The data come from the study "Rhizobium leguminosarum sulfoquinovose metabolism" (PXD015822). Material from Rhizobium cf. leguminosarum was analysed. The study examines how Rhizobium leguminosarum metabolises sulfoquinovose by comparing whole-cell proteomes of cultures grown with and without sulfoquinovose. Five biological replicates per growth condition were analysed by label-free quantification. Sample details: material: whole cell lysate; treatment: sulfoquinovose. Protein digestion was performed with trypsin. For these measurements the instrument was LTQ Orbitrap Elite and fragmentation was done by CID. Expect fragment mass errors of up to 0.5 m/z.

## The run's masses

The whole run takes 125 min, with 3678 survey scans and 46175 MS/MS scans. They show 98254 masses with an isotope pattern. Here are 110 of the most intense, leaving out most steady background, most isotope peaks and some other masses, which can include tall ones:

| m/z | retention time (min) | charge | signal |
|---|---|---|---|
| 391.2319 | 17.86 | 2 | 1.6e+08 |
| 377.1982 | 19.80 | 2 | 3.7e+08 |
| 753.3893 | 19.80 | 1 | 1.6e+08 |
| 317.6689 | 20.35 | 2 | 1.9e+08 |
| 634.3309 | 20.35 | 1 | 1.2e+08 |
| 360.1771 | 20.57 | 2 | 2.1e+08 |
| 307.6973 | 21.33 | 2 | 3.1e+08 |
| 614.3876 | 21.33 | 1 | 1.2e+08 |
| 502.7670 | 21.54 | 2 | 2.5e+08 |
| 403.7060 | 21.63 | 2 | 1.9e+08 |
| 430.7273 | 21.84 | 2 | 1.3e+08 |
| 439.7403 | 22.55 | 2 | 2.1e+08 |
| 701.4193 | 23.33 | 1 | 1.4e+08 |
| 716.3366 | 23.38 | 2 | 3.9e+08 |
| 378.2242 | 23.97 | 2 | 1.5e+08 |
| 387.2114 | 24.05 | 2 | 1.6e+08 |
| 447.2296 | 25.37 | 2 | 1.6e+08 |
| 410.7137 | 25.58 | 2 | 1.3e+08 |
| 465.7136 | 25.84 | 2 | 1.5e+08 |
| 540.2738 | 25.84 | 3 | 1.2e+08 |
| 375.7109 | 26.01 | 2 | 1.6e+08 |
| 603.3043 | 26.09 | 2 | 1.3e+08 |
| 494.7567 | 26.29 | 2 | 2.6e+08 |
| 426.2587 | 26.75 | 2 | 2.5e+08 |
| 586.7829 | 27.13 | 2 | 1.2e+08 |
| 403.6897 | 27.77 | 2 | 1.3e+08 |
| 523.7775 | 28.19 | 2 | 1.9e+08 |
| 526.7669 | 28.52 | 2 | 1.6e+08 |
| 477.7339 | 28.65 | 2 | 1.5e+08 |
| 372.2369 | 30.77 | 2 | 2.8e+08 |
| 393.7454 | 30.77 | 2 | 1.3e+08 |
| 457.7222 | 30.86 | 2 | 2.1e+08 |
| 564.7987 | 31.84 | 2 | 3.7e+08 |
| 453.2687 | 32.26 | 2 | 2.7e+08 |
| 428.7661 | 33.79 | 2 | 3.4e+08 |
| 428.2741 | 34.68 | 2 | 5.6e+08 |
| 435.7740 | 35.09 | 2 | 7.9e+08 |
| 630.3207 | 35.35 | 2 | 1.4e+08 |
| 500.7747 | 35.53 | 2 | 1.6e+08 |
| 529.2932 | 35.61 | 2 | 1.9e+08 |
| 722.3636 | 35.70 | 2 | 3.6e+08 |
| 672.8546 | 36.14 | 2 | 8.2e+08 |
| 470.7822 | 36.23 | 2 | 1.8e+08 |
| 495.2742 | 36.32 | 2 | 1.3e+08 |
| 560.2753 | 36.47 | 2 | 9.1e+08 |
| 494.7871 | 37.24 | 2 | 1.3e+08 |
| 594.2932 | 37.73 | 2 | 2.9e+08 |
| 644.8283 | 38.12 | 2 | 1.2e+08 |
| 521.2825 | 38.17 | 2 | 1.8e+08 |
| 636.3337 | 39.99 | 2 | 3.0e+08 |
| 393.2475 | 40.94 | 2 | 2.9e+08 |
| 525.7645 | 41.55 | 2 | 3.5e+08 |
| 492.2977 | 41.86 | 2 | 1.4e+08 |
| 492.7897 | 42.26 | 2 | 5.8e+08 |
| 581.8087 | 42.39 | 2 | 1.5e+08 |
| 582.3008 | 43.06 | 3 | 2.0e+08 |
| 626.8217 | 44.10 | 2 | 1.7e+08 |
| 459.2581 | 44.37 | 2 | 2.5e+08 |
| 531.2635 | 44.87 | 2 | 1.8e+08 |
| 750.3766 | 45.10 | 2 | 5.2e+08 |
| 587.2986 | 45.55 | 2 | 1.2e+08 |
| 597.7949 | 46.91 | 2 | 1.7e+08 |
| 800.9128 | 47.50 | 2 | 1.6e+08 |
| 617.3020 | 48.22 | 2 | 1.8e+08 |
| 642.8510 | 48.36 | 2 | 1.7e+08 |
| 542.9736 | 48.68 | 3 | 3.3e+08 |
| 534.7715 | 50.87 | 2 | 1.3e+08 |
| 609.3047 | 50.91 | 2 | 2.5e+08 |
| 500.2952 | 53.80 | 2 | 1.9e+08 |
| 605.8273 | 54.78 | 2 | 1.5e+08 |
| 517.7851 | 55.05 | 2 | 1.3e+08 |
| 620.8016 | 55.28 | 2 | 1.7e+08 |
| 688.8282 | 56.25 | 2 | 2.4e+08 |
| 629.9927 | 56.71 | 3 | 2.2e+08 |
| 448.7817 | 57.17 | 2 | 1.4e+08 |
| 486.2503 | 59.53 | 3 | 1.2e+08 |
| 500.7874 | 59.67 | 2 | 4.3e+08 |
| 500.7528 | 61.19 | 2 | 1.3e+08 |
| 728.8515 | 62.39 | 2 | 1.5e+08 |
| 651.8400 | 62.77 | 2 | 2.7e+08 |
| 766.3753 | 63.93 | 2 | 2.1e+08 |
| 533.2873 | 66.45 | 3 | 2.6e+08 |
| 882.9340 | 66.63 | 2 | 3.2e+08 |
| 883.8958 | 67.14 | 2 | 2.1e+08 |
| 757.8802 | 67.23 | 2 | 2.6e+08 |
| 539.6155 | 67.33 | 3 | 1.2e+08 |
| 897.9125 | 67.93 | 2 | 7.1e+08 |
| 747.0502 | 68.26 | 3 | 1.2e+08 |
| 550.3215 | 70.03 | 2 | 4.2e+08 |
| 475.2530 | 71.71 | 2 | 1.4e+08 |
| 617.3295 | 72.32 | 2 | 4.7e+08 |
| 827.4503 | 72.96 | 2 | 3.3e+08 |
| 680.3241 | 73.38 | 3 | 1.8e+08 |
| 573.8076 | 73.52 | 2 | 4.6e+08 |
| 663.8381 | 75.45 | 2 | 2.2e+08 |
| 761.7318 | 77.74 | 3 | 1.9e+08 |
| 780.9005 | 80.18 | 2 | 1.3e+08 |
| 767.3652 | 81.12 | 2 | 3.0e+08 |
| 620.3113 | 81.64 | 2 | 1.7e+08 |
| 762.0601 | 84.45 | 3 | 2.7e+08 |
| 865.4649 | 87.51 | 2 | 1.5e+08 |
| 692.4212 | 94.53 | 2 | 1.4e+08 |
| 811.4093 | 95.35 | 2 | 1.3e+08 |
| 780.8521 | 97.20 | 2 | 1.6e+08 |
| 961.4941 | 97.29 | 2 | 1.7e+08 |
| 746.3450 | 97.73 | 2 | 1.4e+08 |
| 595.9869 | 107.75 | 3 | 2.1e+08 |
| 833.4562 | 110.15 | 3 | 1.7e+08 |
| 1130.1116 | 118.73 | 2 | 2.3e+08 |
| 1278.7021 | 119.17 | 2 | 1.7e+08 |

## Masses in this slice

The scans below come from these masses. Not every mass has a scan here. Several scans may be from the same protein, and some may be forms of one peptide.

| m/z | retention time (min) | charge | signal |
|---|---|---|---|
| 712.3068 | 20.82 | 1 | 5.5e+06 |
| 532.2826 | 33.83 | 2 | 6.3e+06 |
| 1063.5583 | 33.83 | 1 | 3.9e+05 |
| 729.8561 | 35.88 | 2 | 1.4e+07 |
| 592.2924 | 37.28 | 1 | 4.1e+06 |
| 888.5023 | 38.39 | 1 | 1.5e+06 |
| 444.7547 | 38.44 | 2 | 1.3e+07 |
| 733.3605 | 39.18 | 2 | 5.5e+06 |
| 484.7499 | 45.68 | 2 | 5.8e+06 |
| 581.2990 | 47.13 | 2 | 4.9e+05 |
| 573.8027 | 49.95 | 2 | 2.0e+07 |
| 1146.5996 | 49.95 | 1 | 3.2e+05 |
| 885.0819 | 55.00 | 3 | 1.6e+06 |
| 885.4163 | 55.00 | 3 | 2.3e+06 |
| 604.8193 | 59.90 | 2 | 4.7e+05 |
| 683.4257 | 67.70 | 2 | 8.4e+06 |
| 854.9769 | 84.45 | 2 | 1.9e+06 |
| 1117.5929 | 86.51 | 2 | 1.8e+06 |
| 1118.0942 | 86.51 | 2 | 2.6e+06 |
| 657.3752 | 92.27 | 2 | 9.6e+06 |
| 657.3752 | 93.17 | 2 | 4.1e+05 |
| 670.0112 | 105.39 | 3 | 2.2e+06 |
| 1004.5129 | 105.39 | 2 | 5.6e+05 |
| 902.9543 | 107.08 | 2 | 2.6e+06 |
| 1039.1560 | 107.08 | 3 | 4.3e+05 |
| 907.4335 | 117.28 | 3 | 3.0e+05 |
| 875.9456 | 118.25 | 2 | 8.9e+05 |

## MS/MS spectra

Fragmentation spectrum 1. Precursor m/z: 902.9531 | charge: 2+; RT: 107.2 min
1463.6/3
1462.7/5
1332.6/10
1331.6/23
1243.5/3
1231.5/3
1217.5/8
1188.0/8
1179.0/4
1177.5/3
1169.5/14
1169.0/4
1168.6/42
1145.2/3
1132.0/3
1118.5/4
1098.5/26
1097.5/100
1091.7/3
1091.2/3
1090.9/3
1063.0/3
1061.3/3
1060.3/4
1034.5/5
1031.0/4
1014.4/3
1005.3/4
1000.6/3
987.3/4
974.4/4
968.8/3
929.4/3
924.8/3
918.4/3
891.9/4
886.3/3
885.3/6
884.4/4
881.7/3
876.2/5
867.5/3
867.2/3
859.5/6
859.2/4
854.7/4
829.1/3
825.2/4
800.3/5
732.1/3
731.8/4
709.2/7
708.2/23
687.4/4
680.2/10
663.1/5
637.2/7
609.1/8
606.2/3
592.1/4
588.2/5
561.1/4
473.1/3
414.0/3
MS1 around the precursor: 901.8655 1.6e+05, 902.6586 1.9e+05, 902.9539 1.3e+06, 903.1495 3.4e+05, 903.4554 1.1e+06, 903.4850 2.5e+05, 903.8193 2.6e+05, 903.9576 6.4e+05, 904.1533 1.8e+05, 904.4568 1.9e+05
Peptide call: VGWMYAPAEIVDALNR, high, 99%
Protein: Histidinol-phosphate aminotransferase (hisC, A0A7Y2R8C8, Rhizobium laguerreae)
Marked peaks:
ion	m/z
y4	473.1
y5	588.2
a5	609.1
b5	637.2
a6	680.2
y6	687.4
b6	708.2
b6 isotope	709.2
y13^2+	731.8
y7	800.3
y8	929.4
b9-H2O	987.3
b9	1005.3
y10	1097.5
y10 isotope	1098.5
b10	1118.5
y11	1168.6
b11	1217.5
y12	1331.6
y13	1462.7
y13 isotope	1463.6

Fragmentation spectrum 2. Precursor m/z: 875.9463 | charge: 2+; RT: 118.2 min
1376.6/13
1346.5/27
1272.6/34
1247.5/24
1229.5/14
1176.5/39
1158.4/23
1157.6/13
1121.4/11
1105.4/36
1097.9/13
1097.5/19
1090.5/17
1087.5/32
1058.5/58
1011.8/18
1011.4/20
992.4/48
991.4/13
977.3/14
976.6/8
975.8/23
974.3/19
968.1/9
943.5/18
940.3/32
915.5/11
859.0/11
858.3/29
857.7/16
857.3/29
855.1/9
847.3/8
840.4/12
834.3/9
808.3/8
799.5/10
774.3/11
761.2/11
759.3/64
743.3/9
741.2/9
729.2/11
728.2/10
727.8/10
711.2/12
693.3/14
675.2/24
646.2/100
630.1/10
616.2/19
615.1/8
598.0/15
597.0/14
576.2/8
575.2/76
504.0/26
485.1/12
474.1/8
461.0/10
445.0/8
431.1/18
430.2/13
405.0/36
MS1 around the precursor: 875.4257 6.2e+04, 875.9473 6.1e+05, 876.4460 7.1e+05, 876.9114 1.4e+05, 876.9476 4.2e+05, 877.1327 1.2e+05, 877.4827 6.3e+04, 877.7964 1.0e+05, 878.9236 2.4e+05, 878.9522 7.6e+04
Peptide call: DYTVDVDAILAAVTER, high, 99%
Protein: Histidinol-phosphate aminotransferase (hisC, A0A7Y2R8C8, Rhizobium laguerreae)
Marked peaks:
ion	m/z
y3	405.0
b4-H2O	461.0
y4	504.0
y5	575.2
y5 isotope	576.2
y6	646.2
b6-H2O	675.2
b6	693.3
y7	759.3
b7	808.3
y9	943.5
b9-H2O	974.3
b9	992.4
y10	1058.5
b10-H2O	1087.5
b10	1105.4
y11	1157.6
b11-H2O	1158.4
b11	1176.5
b12-H2O	1229.5
b12	1247.5
y12	1272.6
b13	1346.5

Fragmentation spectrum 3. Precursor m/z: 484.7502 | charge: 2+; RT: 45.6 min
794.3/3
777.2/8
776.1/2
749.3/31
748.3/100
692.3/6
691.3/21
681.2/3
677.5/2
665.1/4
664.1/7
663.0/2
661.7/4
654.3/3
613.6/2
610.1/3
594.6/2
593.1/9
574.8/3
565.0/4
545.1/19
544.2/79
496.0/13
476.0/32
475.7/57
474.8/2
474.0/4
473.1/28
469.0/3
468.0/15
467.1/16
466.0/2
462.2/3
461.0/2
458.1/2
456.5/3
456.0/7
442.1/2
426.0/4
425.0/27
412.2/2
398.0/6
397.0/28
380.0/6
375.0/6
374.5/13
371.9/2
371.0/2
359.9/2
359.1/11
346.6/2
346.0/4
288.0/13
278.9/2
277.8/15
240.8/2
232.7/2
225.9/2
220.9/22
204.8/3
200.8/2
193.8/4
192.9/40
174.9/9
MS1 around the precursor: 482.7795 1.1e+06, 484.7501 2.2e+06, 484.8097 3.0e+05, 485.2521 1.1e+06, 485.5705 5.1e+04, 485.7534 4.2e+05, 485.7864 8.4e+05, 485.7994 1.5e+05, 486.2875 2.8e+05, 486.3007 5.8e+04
Peptide call: GYGFANALR, high, 99%
Protein: Histidinol-phosphate aminotransferase (hisC, A0A7Y2R8C8, Rhizobium laguerreae)
Marked peaks:
ion	m/z
y1	174.9
a2	192.9
b2	220.9
b3	277.8
y2	288.0
y6^2+	346.0
y3	359.1
y3 isotope	359.9
y7^2+	374.5
a4	397.0
b4	425.0
b4 isotope	426.0
y4	473.1
y4 isotope	474.0
p-H2O^2+	475.7
b5	496.0
y5	544.2
y5 isotope	545.1
b6-NH3	593.1
b6	610.1
b7-H2O	663.0
b7-NH3	664.1
b7	681.2
y6	691.3
y6 isotope	692.3
y7	748.3
y7 isotope	749.3
b8-NH3	777.2
b8	794.3

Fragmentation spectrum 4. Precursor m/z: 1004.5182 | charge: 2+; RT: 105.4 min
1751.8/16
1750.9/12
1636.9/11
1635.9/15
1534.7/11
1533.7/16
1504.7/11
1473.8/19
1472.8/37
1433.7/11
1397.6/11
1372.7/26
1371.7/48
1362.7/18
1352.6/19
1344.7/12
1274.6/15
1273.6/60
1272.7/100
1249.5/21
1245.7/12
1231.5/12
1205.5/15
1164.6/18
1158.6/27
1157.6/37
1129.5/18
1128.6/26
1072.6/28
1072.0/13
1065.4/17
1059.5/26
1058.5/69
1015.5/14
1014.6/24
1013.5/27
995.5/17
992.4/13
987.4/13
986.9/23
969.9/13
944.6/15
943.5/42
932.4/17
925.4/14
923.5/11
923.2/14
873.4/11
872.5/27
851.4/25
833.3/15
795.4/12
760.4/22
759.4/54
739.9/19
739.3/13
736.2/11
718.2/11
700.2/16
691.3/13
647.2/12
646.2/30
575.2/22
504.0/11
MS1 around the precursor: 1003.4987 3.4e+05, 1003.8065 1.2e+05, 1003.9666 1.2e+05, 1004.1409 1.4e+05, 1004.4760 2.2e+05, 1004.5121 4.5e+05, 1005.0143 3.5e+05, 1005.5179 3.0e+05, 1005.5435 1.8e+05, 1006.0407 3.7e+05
Against scan 2, the neutral mass is about 257.14 Da heavier. Recurring here: that scan's y5, y6, y7, y9, y10, y11 and y12. Shifted by that mass: scan 2's b7 to 1065.4 (b9 here), b9 to 1249.5 (b11 here), b10 to 1362.7 (b12 here), b11 to 1433.7 (b13 here), b12 to 1504.7 (b14 here).
Peptide call: EKDYTVDVDAILAAVTER, high, 99%
Protein: Histidinol-phosphate aminotransferase (hisC, A0A7Y2R8C8, Rhizobium laguerreae)
Marked peaks:
ion	m/z
y5	575.2
y6	646.2
y6 isotope	647.2
b6	736.2
y7	759.4
y7 isotope	760.4
b7-H2O	833.3
b7	851.4
y8	872.5
y8 isotope	873.4
b8-H2O	932.4
y9	943.5
y9 isotope	944.6
p-H2O^2+	995.5
y10	1058.5
y10 isotope	1059.5
b9	1065.4
y11	1157.6
y11 isotope	1158.6
b11-H2O	1231.5
b11	1249.5
y12	1272.7
y12 isotope	1273.6
b12-H2O	1344.7
b12	1362.7
y13	1371.7
y13 isotope	1372.7
b13	1433.7
y14	1472.8
y14 isotope	1473.8
b14	1504.7
y15	1635.9
y15 isotope	1636.9
y16	1750.9
y16 isotope	1751.8

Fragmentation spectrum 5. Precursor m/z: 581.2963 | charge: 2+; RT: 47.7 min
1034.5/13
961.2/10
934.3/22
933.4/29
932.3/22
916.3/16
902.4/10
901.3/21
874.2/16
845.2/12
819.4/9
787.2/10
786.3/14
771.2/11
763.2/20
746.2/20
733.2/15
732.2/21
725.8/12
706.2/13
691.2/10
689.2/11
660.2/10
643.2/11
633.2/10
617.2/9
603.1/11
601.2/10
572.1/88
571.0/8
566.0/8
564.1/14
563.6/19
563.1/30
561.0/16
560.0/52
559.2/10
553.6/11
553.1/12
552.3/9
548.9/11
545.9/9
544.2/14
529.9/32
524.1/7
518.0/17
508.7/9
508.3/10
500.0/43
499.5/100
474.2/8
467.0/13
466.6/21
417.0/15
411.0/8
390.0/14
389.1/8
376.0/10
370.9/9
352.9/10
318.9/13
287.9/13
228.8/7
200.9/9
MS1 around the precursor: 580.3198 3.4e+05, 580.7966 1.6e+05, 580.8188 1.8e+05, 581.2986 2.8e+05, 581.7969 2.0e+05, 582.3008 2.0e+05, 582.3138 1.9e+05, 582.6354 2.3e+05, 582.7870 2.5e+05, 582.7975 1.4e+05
Peptide call: YPDGQAIELR, medium, 65%; alternatively anything else, very low, 35%
Protein: Histidinol-phosphate aminotransferase (hisC, A0A7Y2R8C8, Rhizobium laguerreae), if the peptide is right
Marked peaks:
ion	m/z
y2	287.9
b3	376.0
y3	417.0
y9^2+	499.5
p-H2O^2+	572.1
y5	601.2
y7	786.3
b8	874.2
y8	901.3
y8 isotope	902.4

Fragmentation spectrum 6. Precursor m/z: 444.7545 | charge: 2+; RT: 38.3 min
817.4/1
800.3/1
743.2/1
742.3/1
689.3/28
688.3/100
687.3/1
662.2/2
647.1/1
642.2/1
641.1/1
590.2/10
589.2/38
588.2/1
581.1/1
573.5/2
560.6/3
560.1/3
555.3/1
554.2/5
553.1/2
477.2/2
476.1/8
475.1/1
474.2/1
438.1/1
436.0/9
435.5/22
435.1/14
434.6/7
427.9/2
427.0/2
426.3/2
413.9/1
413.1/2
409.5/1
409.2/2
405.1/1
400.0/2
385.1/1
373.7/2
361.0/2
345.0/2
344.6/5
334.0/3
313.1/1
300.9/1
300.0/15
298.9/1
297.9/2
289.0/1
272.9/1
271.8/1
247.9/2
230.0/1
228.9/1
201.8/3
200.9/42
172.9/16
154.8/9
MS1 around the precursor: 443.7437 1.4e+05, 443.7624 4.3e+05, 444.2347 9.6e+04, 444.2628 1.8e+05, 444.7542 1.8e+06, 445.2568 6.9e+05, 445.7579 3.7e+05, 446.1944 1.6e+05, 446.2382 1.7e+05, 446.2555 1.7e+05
Peptide call: AEVIDLTK, high, 99%
Protein: Transcription elongation factor GreA (greA, B5ZXG2, Rhizobium leguminosarum)
Marked peaks:
ion	m/z
a2	172.9
b2	200.9
b3	300.0
y6^2+	344.6
y3	361.0
y7^2+	409.2
b4	413.1
p-H2O^2+	435.5
y4	476.1
y4 isotope	477.2
y5	589.2
y5 isotope	590.2
y6	688.3
y6 isotope	689.3

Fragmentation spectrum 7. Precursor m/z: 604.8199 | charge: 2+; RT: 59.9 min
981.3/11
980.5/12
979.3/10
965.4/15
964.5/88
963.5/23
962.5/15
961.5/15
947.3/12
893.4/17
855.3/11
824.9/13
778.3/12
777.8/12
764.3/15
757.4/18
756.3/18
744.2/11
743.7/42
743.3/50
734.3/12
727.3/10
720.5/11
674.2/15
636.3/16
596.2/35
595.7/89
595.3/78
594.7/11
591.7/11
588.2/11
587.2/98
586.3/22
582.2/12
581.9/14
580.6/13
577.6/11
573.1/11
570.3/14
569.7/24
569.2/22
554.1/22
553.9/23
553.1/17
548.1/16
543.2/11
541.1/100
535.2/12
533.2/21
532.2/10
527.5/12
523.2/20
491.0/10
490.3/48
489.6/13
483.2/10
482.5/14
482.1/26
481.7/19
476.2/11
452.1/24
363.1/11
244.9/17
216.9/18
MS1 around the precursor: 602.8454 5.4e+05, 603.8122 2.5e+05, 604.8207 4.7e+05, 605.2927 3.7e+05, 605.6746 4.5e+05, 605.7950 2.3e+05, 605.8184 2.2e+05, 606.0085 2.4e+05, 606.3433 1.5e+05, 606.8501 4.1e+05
Peptide call: LMAEQLAGFTK, high, 99%
Protein: DUF58 domain-containing protein (A4U53_01525, A0A179BVH9, Rhizobium leguminosarum)
Marked peaks:
ion	m/z
y4	452.1
y5	523.2
p-H2O^2+	595.7
y6	636.3
y7	764.3
y8	893.4
b9	961.5
y9	964.5
y9 isotope	965.4

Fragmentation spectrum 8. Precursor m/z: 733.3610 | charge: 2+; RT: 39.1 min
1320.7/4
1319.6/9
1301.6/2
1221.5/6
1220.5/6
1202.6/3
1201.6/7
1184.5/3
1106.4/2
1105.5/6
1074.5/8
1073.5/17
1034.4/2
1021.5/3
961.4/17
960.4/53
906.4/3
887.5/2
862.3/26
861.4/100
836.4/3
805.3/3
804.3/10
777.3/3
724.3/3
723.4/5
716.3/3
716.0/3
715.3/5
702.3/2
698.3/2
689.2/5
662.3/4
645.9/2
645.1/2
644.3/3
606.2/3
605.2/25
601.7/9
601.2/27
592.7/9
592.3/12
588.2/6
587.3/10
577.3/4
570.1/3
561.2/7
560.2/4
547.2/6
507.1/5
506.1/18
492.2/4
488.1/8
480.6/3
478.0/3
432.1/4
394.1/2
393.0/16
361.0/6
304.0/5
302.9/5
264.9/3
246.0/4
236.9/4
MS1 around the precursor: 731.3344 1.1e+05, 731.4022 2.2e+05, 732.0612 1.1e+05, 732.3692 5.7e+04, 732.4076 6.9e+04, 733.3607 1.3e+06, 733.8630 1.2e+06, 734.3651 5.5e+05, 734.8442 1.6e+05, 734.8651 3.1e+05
Peptide call: TYQIVGDQEADVK, high, 99%
Protein: Transcription elongation factor GreA (greA, B5ZXG2, Rhizobium leguminosarum)
Marked peaks:
ion	m/z
b2	264.9
b3	393.0
b3 isotope	394.1
y4	432.1
b4-H2O	488.1
b4	506.1
b4 isotope	507.1
y5	561.2
a5	577.3
b5-H2O	587.3
y11-H2O^2+	592.3
y11^2+	601.2
b5	605.2
b5 isotope	606.2
b6-H2O	644.3
b6	662.3
y6	689.2
b7	777.3
y7	804.3
y7 isotope	805.3
y8	861.4
y8 isotope	862.3
y9	960.4
y9 isotope	961.4
b9	1034.4
y10	1073.5
y10 isotope	1074.5
b10	1105.5
b10 isotope	1106.4
y11-NH3	1184.5
y11	1201.6
b11	1220.5
b12-H2O	1301.6
b12	1319.6
b12 isotope	1320.7

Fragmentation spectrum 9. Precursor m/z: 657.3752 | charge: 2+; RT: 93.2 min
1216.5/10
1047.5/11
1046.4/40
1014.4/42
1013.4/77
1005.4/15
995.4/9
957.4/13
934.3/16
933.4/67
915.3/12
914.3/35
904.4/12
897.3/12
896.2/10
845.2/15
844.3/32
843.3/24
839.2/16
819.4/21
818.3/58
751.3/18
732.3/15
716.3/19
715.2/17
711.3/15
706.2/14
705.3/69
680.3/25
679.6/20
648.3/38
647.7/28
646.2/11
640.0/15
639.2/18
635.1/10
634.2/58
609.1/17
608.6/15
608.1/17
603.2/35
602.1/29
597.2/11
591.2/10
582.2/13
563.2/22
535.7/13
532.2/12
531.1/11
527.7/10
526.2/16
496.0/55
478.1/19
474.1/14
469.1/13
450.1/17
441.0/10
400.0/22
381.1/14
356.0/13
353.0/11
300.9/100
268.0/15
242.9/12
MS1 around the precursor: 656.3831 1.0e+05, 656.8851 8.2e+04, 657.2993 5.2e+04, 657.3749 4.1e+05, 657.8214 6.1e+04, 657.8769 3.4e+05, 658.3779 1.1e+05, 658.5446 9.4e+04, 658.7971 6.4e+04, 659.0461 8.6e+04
Peptide call: PGILDIAAYVPGK, high, 99%
Protein: Histidinol-phosphate aminotransferase (hisC, A0A7Y2R8C8, Rhizobium laguerreae)
Marked peaks:
ion	m/z
b3	268.0
y3	300.9
a4 or y7^2+	353.0
b4	381.1
y4	400.0
b5-H2O	478.1
b5	496.0
y5	563.2
b6-H2O	591.2
y6	634.2
y6 isotope	635.1
p-H2O^2+	648.3
b7	680.3
y7	705.3
y7 isotope	706.2
b8	751.3
y8	818.3
y8 isotope	819.4
b9-H2O	896.2
b9	914.3
y9	933.4
y9 isotope	934.3
b10-H2O	995.4
b10	1013.4
b10 isotope	1014.4
y10	1046.4
y10 isotope	1047.5
y12	1216.5

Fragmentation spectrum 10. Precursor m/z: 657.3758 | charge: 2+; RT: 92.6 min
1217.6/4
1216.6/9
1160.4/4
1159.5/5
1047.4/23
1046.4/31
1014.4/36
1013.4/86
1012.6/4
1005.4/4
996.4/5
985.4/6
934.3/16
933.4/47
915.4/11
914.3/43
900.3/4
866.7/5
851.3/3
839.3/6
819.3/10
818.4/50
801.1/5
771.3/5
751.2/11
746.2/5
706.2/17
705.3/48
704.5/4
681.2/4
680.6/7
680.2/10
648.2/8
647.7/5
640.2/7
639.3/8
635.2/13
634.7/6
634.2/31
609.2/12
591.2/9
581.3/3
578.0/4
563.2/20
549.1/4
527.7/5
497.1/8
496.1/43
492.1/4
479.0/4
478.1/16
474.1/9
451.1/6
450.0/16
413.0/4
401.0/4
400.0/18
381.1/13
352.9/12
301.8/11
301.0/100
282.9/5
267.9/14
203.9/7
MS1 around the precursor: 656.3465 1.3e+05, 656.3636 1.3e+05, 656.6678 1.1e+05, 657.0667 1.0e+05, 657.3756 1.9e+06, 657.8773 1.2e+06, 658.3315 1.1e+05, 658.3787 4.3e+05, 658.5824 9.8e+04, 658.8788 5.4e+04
Same precursor as scan 9. Shared peaks include scan 9's y4, y5, y6, y7, y8, y9, y10 and y12.
Peptide call: PGILDIAAYVPGK, high, 99%
Protein: Histidinol-phosphate aminotransferase (hisC, A0A7Y2R8C8, Rhizobium laguerreae)
Marked peaks:
ion	m/z
y2	203.9
b3	267.9
y3-H2O	282.9
y3	301.0
y7^2+ or a4	352.9
b4	381.1
y4	400.0
y4 isotope	401.0
b5-H2O	478.1
b5-H2O isotope	479.0
b5	496.1
b5 isotope	497.1
y5	563.2
a6	581.3
b6-H2O	591.2
b6	609.2
y6	634.2
p-H2O^2+	648.2
b7	680.2
y7	705.3
y7 isotope	706.2
b8	751.2
y8	818.4
y8 isotope	819.3
b9	914.3
b9 isotope	915.4
y9	933.4
y9 isotope	934.3
a10	985.4
b10	1013.4
b10 isotope	1014.4
y10	1046.4
y10 isotope	1047.4
y11	1159.5
y11 isotope	1160.4
y12	1216.6
y12 isotope	1217.6

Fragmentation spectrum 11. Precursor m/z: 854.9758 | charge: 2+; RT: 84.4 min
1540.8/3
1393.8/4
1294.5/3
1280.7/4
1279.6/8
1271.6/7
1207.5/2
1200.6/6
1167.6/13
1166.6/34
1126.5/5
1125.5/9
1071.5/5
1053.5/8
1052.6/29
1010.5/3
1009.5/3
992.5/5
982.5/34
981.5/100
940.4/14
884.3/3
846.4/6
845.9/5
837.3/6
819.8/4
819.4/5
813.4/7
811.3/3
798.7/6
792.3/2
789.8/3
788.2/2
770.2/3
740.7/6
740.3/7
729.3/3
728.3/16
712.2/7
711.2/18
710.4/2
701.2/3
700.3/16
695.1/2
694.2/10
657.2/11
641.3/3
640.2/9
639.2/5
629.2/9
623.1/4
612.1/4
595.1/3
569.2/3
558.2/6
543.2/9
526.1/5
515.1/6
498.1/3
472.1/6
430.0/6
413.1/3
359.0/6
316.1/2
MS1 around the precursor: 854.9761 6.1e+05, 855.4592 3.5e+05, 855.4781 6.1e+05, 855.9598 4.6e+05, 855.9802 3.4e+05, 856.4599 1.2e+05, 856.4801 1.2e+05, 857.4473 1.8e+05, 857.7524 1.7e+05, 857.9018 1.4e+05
Peptide call: APFNLNAPAIAAGAAAIR, high, 99%
Protein: Histidinol-phosphate aminotransferase (hisC, A0A7Y2R8C8, Rhizobium laguerreae)
Marked peaks:
ion	m/z
b3	316.1
b4-NH3	413.1
a5	515.1
b5-NH3	526.1
b5	543.2
y6	558.2
y7 or a6	629.2
b6-H2O	639.2
b6-NH3	640.2
b6-NH3 isotope	641.3
b6	657.2
y8	700.3
y8 isotope	701.2
b7-H2O	710.4
b7-NH3	711.2
b7-NH3 isotope	712.2
b7	728.3
b7 isotope	729.3
y9	813.4
y17^2+	819.4
p-H2O^2+	845.9
y10	884.3
y11	981.5
y11 isotope	982.5
b10-NH3	992.5
b10	1009.5
y12	1052.6
y12 isotope	1053.5
y13	1166.6
y13 isotope	1167.6
b14 or y14	1279.6
y16	1540.8

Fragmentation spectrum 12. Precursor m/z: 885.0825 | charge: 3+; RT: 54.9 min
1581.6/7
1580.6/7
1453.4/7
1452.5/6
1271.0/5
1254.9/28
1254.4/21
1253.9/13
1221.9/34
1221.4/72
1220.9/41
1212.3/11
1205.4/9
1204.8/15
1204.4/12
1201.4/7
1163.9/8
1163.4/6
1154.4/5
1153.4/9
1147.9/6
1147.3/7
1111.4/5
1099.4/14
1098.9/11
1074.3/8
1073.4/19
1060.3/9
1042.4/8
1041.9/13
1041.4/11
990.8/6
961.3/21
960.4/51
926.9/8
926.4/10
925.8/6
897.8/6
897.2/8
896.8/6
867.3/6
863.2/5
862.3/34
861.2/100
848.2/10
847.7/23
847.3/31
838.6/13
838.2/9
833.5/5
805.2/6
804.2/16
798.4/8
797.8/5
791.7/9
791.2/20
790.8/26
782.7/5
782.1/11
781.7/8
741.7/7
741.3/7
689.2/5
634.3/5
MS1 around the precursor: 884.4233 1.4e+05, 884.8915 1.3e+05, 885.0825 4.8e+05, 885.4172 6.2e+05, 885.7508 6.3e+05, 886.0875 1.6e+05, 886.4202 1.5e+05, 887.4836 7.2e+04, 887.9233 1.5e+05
Relative to scan 8, the neutral mass is about 1187.52 Da heavier. The peaks in common include scan 8's y6, y7, y8, y9, y10 and y11. Shifted by that mass: that scan's b2 to 1452.5 (b12 here), b3 to 1580.6 (b13 here).
Peptide call: LVDEDTEEEKTYQIVGDQEADVK, high, 99%
Protein: Transcription elongation factor GreA (greA, B5ZXG2, Rhizobium leguminosarum)
Marked peaks:
ion	m/z
y6	689.2
b13-H2O^2+	781.7
b13^2+	790.8
y7	804.2
y7 isotope	805.2
b14-H2O^2+	838.2
b14^2+	847.3
y8	861.2
y8 isotope	862.3
b15^2+	897.2
y16^2+	926.4
y9	960.4
y9 isotope	961.3
y17^2+	990.8
y18^2+	1041.9
b9	1060.3
y10	1073.4
y10 isotope	1074.3
y19^2+	1099.4
b19^2+	1111.4
y20^2+	1163.9
y11	1201.4
b21^2+	1204.8
y21^2+	1221.4
b22^2+	1254.4
b12	1452.5
b13	1580.6
b13 isotope	1581.6

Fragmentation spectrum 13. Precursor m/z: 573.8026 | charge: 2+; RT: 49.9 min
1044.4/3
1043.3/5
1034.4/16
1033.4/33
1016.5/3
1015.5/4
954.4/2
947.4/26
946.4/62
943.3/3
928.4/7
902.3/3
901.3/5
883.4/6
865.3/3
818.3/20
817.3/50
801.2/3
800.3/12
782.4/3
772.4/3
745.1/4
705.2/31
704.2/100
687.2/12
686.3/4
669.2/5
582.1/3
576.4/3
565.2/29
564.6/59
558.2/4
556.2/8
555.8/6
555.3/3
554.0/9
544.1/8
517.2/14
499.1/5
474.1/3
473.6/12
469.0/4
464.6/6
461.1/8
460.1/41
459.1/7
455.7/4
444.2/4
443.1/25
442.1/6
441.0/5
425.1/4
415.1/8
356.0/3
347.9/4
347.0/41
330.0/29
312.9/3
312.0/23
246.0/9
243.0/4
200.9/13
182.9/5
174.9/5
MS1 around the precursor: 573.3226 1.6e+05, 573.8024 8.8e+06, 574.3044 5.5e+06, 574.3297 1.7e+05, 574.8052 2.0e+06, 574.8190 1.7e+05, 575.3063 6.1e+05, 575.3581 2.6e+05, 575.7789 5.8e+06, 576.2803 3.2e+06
Peptide call: ISELEDLTAR, high, 99%
Protein: Transcription elongation factor GreA (greA, B5ZXG2, Rhizobium leguminosarum)
Marked peaks:
ion	m/z
y1	174.9
b2-H2O	182.9
b2	200.9
y2	246.0
b3-H2O	312.0
b3	330.0
y3	347.0
a4	415.1
b4-H2O	425.1
y4-H2O	442.1
b4	443.1
b4 isotope	444.2
y4	460.1
y4 isotope	461.1
y8^2+	473.6
y9^2+	517.2
a5	544.1
b5-H2O	554.0
y5-NH3	558.2
p-H2O^2+	564.6
b6-H2O	669.2
y6-H2O	686.3
b6	687.2
y6	704.2
y6 isotope	705.2
b7	800.3
b7 isotope	801.2
y7	817.3
y7 isotope	818.3
b8-H2O	883.4
b8	901.3
b8 isotope	902.3
y8	946.4
y8 isotope	947.4
y9-H2O	1015.5
y9-H2O isotope	1016.5
y9	1033.4
y9 isotope	1034.4

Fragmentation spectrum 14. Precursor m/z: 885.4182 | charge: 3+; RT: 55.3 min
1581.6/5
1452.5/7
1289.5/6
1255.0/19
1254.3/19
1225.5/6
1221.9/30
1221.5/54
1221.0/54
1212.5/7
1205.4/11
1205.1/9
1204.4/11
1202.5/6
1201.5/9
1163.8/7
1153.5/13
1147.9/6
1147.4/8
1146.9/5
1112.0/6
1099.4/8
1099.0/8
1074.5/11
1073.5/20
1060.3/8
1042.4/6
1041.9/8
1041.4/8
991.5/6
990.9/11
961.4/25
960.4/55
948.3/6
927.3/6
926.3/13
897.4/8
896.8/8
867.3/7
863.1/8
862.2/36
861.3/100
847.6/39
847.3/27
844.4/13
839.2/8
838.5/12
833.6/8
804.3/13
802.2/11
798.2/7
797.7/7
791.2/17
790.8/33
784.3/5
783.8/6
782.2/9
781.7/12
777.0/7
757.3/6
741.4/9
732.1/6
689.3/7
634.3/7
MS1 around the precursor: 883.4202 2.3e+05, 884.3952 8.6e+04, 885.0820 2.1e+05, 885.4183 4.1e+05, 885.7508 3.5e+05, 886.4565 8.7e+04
Peptide call: LVDEDTEEEKTYQIVGDQEADVK with an M+1 precursor, high, 98%
Protein: Transcription elongation factor GreA (greA, B5ZXG2, Rhizobium leguminosarum)
Marked peaks:
ion	m/z
y6	689.3
b13-H2O^2+	781.7
b7-H2O	784.3
b13^2+	790.8
b7	802.2
y7	804.3
b14-H2O^2+	838.5
y8-NH3	844.4
b14^2+	847.3
y8	861.3
y8 isotope	862.2
b15^2+	896.8
y16^2+	926.3
y9	960.4
y9 isotope	961.4
y17^2+	990.9
y18^2+	1041.4
b9	1060.3
y10	1073.5
y10 isotope	1074.5
y19^2+	1099.0
b20^2+	1147.4
y11	1201.5
y11 isotope	1202.5
b21^2+	1204.4
y21^2+	1221.5
b22^2+	1254.3
b11	1289.5
b12	1452.5

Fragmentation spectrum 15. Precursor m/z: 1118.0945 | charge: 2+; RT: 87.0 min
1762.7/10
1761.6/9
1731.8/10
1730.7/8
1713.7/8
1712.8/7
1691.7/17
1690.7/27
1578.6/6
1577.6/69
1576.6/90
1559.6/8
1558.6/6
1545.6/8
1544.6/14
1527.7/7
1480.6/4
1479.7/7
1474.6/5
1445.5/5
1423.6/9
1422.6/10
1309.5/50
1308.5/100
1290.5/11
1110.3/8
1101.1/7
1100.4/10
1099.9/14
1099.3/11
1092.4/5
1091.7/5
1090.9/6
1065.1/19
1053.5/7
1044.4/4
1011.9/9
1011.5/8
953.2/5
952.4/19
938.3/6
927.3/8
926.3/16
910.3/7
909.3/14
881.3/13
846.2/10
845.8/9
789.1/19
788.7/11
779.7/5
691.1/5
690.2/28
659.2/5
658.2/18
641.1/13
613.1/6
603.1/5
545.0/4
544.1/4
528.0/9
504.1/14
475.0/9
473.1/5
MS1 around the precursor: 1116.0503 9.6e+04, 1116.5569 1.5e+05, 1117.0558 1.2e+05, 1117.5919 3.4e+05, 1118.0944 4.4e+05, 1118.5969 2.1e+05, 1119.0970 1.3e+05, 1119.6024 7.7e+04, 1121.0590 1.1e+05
Peptide call: IVFIANPGNPTGTYVSVSEIR with an M+1 precursor, high, 99%
Protein: Histidinol-phosphate aminotransferase (hisC, A0A7Y2R8C8, Rhizobium laguerreae)
Marked peaks:
ion	m/z
b4	473.1
y4	504.1
b5	544.1
y5	603.1
b6-NH3	641.1
b6	658.2
b6 isotope	659.2
y6	690.2
y6 isotope	691.1
y15^2+	788.7
y16^2+	845.8
y17^2+	881.3
b9-NH3	909.3
b9-NH3 isotope	910.3
b9	926.3
b9 isotope	927.3
y18^2+	938.3
y8	952.4
y8 isotope	953.2
y19^2+	1011.9
y9	1053.5
y10-H2O	1092.4
y10	1110.3
y12-H2O	1290.5
y12	1308.5
y12 isotope	1309.5
y13	1422.6
y13 isotope	1423.6
b14	1445.5
y14	1479.7
y14 isotope	1480.6
b15-NH3	1527.7
b15	1544.6
b15 isotope	1545.6
y15-H2O	1558.6
y15-NH3	1559.6
y15	1576.6
y15 isotope	1577.6
y16	1690.7
y16 isotope	1691.7
b17-H2O	1712.8
b17-NH3	1713.7
b17	1730.7
b17 isotope	1731.8
y17	1761.6
y17 isotope	1762.7

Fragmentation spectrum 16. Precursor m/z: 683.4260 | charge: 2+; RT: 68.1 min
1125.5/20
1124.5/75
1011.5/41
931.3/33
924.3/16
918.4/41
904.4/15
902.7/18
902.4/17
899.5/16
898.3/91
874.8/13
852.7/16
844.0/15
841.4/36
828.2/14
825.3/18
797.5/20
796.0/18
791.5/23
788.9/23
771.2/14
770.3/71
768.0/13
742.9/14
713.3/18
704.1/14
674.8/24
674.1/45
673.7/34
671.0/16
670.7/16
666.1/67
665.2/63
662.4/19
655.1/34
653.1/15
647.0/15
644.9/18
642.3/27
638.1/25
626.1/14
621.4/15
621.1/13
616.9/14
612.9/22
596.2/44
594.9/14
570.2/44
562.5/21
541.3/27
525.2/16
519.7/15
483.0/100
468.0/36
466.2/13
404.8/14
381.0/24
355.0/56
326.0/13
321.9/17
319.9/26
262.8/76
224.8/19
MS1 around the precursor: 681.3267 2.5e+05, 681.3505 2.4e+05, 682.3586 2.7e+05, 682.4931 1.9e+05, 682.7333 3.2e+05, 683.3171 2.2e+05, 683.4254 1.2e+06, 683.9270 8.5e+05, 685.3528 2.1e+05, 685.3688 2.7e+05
Peptide call: IQILGAGATPVVVK, high, 99%
Protein: Histidinol-phosphate aminotransferase (hisC, A0A7Y2R8C8, Rhizobium laguerreae)
Marked peaks:
ion	m/z
b3	355.0
b4	468.0
b5	525.2
y5	541.3
b6	596.2
y6	642.3
p-H2O^2+	674.1
y7	713.3
y8	770.3
y8 isotope	771.2
b9	825.3
y9	841.4
y10	898.3
y10 isotope	899.5
b10-H2O	904.4
y11	1011.5
y12	1124.5
y12 isotope	1125.5

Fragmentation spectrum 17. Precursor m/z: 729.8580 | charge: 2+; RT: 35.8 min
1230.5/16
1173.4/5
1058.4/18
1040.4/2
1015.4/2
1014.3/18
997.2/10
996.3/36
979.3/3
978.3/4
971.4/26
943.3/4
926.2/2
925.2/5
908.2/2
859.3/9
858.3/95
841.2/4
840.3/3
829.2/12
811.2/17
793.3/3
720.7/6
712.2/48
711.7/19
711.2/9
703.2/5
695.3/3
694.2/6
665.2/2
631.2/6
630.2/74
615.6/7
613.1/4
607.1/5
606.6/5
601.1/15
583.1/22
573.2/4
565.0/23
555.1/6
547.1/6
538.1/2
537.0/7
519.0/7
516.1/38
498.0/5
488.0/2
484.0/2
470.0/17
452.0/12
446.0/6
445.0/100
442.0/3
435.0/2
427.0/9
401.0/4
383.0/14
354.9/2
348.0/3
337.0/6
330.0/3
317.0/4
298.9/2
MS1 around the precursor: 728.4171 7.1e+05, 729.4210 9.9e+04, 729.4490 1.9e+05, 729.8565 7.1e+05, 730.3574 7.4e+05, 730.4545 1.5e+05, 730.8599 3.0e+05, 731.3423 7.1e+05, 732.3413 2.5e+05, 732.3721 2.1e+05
Peptide call: EVGDSIEVNAPGGSK, high, 99%
Protein: Transcription elongation factor GreA (greA, B5ZXG2, Rhizobium leguminosarum)
Marked peaks:
ion	m/z
y4-H2O	330.0
y4	348.0
b4-H2O	383.0
b4	401.0
y5-H2O	427.0
y5	445.0
y5 isotope	446.0
b5-H2O	470.0
b5	488.0
y6	516.1
a6	573.2
b6-H2O	583.1
b6	601.1
y7	630.2
y7 isotope	631.2
y14^2+	665.2
y8-H2O	711.2
b7-H2O or y8-NH3	712.2
p-H2O^2+	720.7
b8-H2O	811.2
b8	829.2
y9-H2O	840.3
y9-NH3	841.2
y9	858.3
y9 isotope	859.3
b9-H2O	925.2
b9	943.3
y10	971.4
b10-H2O	996.3
b10-H2O isotope	997.2
b10	1014.3
b10 isotope	1015.4
y11-H2O	1040.4
y11	1058.4
y12	1173.4
y13	1230.5

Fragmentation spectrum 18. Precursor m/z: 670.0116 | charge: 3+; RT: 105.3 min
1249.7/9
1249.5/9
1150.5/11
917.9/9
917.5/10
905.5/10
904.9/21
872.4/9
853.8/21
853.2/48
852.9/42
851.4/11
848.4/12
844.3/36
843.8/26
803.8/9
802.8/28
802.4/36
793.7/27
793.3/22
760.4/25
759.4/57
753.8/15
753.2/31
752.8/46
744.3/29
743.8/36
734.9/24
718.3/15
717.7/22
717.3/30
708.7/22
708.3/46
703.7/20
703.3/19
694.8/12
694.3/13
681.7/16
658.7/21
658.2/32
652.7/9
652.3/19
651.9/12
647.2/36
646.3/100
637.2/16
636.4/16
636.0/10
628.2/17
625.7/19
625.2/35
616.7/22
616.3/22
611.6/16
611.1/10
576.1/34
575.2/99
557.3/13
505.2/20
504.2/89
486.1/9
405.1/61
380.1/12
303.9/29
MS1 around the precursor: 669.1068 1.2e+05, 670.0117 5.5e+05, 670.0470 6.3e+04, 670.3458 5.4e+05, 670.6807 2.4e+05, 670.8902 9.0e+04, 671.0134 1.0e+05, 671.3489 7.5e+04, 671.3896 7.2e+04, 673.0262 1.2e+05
The same neutral mass as scan 4, at another charge and at about the same time. The peaks in common include scan 4's b7, b11, y5, y6, y7 and y8.
Peptide call: EKDYTVDVDAILAAVTER, high, 99%
Protein: Histidinol-phosphate aminotransferase (hisC, A0A7Y2R8C8, Rhizobium laguerreae)
Marked peaks:
ion	m/z
y2	303.9
y7^2+	380.1
y3	405.1
y4	504.2
y4 isotope	505.2
y5	575.2
y5 isotope	576.1
b11-H2O^2+	616.3
b11^2+	625.2
b5	637.2
y6	646.3
y6 isotope	647.2
b12^2+	681.7
b13-H2O^2+ or a6	708.3
b13^2+	717.3
b14-H2O^2+	743.8
b14^2+	752.8
y7	759.4
y7 isotope	760.4
b15-H2O^2+	793.3
b15^2+	802.4
b16-H2O^2+	843.8
b7	851.4
b16^2+	853.2
y8	872.4
b17^2+	917.5
b11	1249.5

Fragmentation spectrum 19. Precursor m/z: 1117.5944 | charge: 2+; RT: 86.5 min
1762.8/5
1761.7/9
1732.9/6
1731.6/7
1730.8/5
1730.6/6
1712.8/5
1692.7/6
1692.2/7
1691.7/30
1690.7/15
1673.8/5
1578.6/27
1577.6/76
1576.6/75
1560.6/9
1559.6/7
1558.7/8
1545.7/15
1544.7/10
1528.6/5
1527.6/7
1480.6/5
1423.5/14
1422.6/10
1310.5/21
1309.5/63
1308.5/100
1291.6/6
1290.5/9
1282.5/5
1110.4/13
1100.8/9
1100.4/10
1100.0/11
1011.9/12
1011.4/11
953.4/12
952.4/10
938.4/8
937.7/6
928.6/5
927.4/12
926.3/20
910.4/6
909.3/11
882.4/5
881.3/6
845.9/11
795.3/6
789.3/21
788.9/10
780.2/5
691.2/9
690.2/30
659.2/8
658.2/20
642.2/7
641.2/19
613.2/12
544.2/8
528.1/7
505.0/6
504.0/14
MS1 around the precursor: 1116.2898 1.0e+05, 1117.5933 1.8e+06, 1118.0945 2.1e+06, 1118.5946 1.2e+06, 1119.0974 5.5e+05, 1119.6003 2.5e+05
Peptide call: IVFIANPGNPTGTYVSVSEIR, high, 99%
Protein: Histidinol-phosphate aminotransferase (hisC, A0A7Y2R8C8, Rhizobium laguerreae)
Marked peaks:
ion	m/z
y4	504.0
y4 isotope	505.0
b5	544.2
b6-NH3	641.2
b6-NH3 isotope	642.2
b6	658.2
b6 isotope	659.2
y6	690.2
y6 isotope	691.2
y15^2+	788.9
y7	789.3
b8-NH3	795.3
y16^2+	845.9
y17^2+	881.3
b9-NH3	909.3
b9-NH3 isotope	910.4
b9	926.3
b9 isotope	927.4
y18^2+	938.4
y8	952.4
y19^2+	1011.9
y10	1110.4
b13	1282.5
y12-H2O	1290.5
y12-H2O isotope	1291.6
y12	1308.5
y12 isotope	1309.5
y13	1422.6
b15-NH3	1527.6
b15-NH3 isotope	1528.6
b15	1544.7
y15-H2O	1558.7
y15	1576.6
y15 isotope	1577.6
y16-NH3	1673.8
y16	1690.7
b17-H2O	1712.8
b17	1730.8
y17	1761.7
y17 isotope	1762.8

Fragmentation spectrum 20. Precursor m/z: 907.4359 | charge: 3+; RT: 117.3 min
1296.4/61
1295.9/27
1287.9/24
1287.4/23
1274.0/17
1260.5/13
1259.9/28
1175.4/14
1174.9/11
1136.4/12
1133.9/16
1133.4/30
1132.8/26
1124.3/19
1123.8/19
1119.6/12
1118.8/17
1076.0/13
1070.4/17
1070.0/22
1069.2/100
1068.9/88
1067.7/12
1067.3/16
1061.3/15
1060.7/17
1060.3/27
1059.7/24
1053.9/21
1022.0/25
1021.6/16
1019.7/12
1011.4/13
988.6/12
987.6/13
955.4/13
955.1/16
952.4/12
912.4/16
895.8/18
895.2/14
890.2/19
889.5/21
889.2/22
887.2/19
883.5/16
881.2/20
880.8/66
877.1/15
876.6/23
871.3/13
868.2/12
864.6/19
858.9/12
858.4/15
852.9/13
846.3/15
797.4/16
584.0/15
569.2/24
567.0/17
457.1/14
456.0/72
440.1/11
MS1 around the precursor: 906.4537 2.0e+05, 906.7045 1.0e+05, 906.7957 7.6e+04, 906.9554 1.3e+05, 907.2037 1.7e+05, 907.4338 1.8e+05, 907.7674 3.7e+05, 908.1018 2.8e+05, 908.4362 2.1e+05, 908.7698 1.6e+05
Peptide call: no confident match

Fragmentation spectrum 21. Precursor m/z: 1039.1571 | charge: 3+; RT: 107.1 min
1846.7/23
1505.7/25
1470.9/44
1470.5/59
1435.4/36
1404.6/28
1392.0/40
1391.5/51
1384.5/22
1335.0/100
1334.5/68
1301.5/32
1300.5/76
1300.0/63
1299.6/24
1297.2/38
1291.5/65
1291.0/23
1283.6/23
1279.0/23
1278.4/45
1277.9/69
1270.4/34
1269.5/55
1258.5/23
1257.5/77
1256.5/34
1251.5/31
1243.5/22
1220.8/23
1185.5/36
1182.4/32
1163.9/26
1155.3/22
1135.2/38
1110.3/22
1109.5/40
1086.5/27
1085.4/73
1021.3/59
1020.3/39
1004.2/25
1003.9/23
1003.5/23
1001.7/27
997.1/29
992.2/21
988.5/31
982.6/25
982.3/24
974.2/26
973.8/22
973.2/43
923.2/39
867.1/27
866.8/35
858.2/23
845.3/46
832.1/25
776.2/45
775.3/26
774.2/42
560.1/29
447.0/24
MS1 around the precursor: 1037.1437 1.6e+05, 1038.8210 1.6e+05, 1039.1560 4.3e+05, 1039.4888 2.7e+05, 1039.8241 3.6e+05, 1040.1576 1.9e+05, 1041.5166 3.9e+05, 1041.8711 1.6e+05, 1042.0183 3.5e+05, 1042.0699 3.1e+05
Peptide call: no reliable match

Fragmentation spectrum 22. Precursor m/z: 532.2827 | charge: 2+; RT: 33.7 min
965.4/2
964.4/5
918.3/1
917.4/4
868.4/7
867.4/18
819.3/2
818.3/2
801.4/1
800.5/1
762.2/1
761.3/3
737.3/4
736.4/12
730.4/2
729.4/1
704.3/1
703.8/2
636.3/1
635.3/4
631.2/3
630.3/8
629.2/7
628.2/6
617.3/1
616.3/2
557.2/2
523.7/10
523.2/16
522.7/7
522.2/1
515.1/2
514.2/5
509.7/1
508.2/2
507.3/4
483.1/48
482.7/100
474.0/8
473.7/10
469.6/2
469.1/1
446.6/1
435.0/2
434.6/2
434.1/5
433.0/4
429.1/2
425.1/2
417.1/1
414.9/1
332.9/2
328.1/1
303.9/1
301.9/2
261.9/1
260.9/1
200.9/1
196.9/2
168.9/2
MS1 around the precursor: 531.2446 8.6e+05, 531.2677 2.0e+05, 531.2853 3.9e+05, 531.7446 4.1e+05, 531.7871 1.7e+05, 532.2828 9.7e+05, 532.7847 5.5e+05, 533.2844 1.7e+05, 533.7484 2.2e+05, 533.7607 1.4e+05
Peptide call: VPMTQGGFVK, fairly high, 95%
Protein: a variant or close relative of Transcription elongation factor GreA (greA, B5ZXG2, Rhizobium leguminosarum)
Marked peaks:
ion	m/z
y9-H2O^2+	473.7
y9^2+	482.7
y5	507.3
p-H2O^2+	523.2
y6	635.3
y6 isotope	636.3
y7	736.4
y7 isotope	737.3
y8	867.4
y8 isotope	868.4
b9	917.4
b9 isotope	918.3
y9	964.4
y9 isotope	965.4

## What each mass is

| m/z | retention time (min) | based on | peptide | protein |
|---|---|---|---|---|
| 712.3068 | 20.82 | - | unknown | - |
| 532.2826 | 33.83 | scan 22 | VPMTQGGFVK | a variant or close relative of greA |
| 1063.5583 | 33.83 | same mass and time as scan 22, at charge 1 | VPMTQGGFVK | a variant or close relative of greA |
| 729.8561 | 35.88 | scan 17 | EVGDSIEVNAPGGSK | greA |
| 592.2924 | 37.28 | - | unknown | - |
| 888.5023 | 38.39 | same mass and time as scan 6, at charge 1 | AEVIDLTK | greA |
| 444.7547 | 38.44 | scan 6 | AEVIDLTK | greA |
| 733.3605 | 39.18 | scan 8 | TYQIVGDQEADVK | greA |
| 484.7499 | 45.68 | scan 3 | GYGFANALR | hisC |
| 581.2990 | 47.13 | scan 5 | YPDGQAIELR (uncertain) | hisC, if the peptide is right |
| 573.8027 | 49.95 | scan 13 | ISELEDLTAR | greA |
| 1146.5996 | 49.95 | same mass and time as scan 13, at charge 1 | ISELEDLTAR | greA |
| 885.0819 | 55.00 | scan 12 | LVDEDTEEEKTYQIVGDQEADVK | greA |
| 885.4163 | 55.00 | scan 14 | LVDEDTEEEKTYQIVGDQEADVK with an M+1 precursor | greA |
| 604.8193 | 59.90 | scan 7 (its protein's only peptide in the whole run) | LMAEQLAGFTK | DUF58 domain-containing protein (A0A179BVH9) (rests on one peptide) |
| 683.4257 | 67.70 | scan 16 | IQILGAGATPVVVK | hisC |
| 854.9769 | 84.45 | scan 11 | APFNLNAPAIAAGAAAIR | hisC |
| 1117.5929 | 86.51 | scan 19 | IVFIANPGNPTGTYVSVSEIR | hisC |
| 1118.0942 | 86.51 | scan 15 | IVFIANPGNPTGTYVSVSEIR with an M+1 precursor | hisC |
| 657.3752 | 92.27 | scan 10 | PGILDIAAYVPGK | hisC |
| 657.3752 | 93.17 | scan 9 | PGILDIAAYVPGK | hisC |
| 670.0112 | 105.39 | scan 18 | EKDYTVDVDAILAAVTER | hisC |
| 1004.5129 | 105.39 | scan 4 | EKDYTVDVDAILAAVTER | hisC |
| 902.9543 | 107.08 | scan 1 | VGWMYAPAEIVDALNR | hisC |
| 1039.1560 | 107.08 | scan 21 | unknown | - |
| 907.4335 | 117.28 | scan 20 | unknown | - |
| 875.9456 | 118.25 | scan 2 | DYTVDVDAILAAVTER | hisC |

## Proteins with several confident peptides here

- Scans 1, 2, 3, 4, 9, 10, 11, 15, 16, 18 and 19: 8 peptides of Histidinol-phosphate aminotransferase (hisC, A0A7Y2R8C8, Rhizobium laguerreae). These scans cover residues 12-24, 122-153, 156-176, 233-248, 251-268 and 337-345 of its 369 residues. Scan 5 may belong here too.
- Scans 6, 8, 12, 13, 14, 17 and 22: 6 peptides of Transcription elongation factor GreA (greA, B5ZXG2, Rhizobium leguminosarum) or of its close relatives.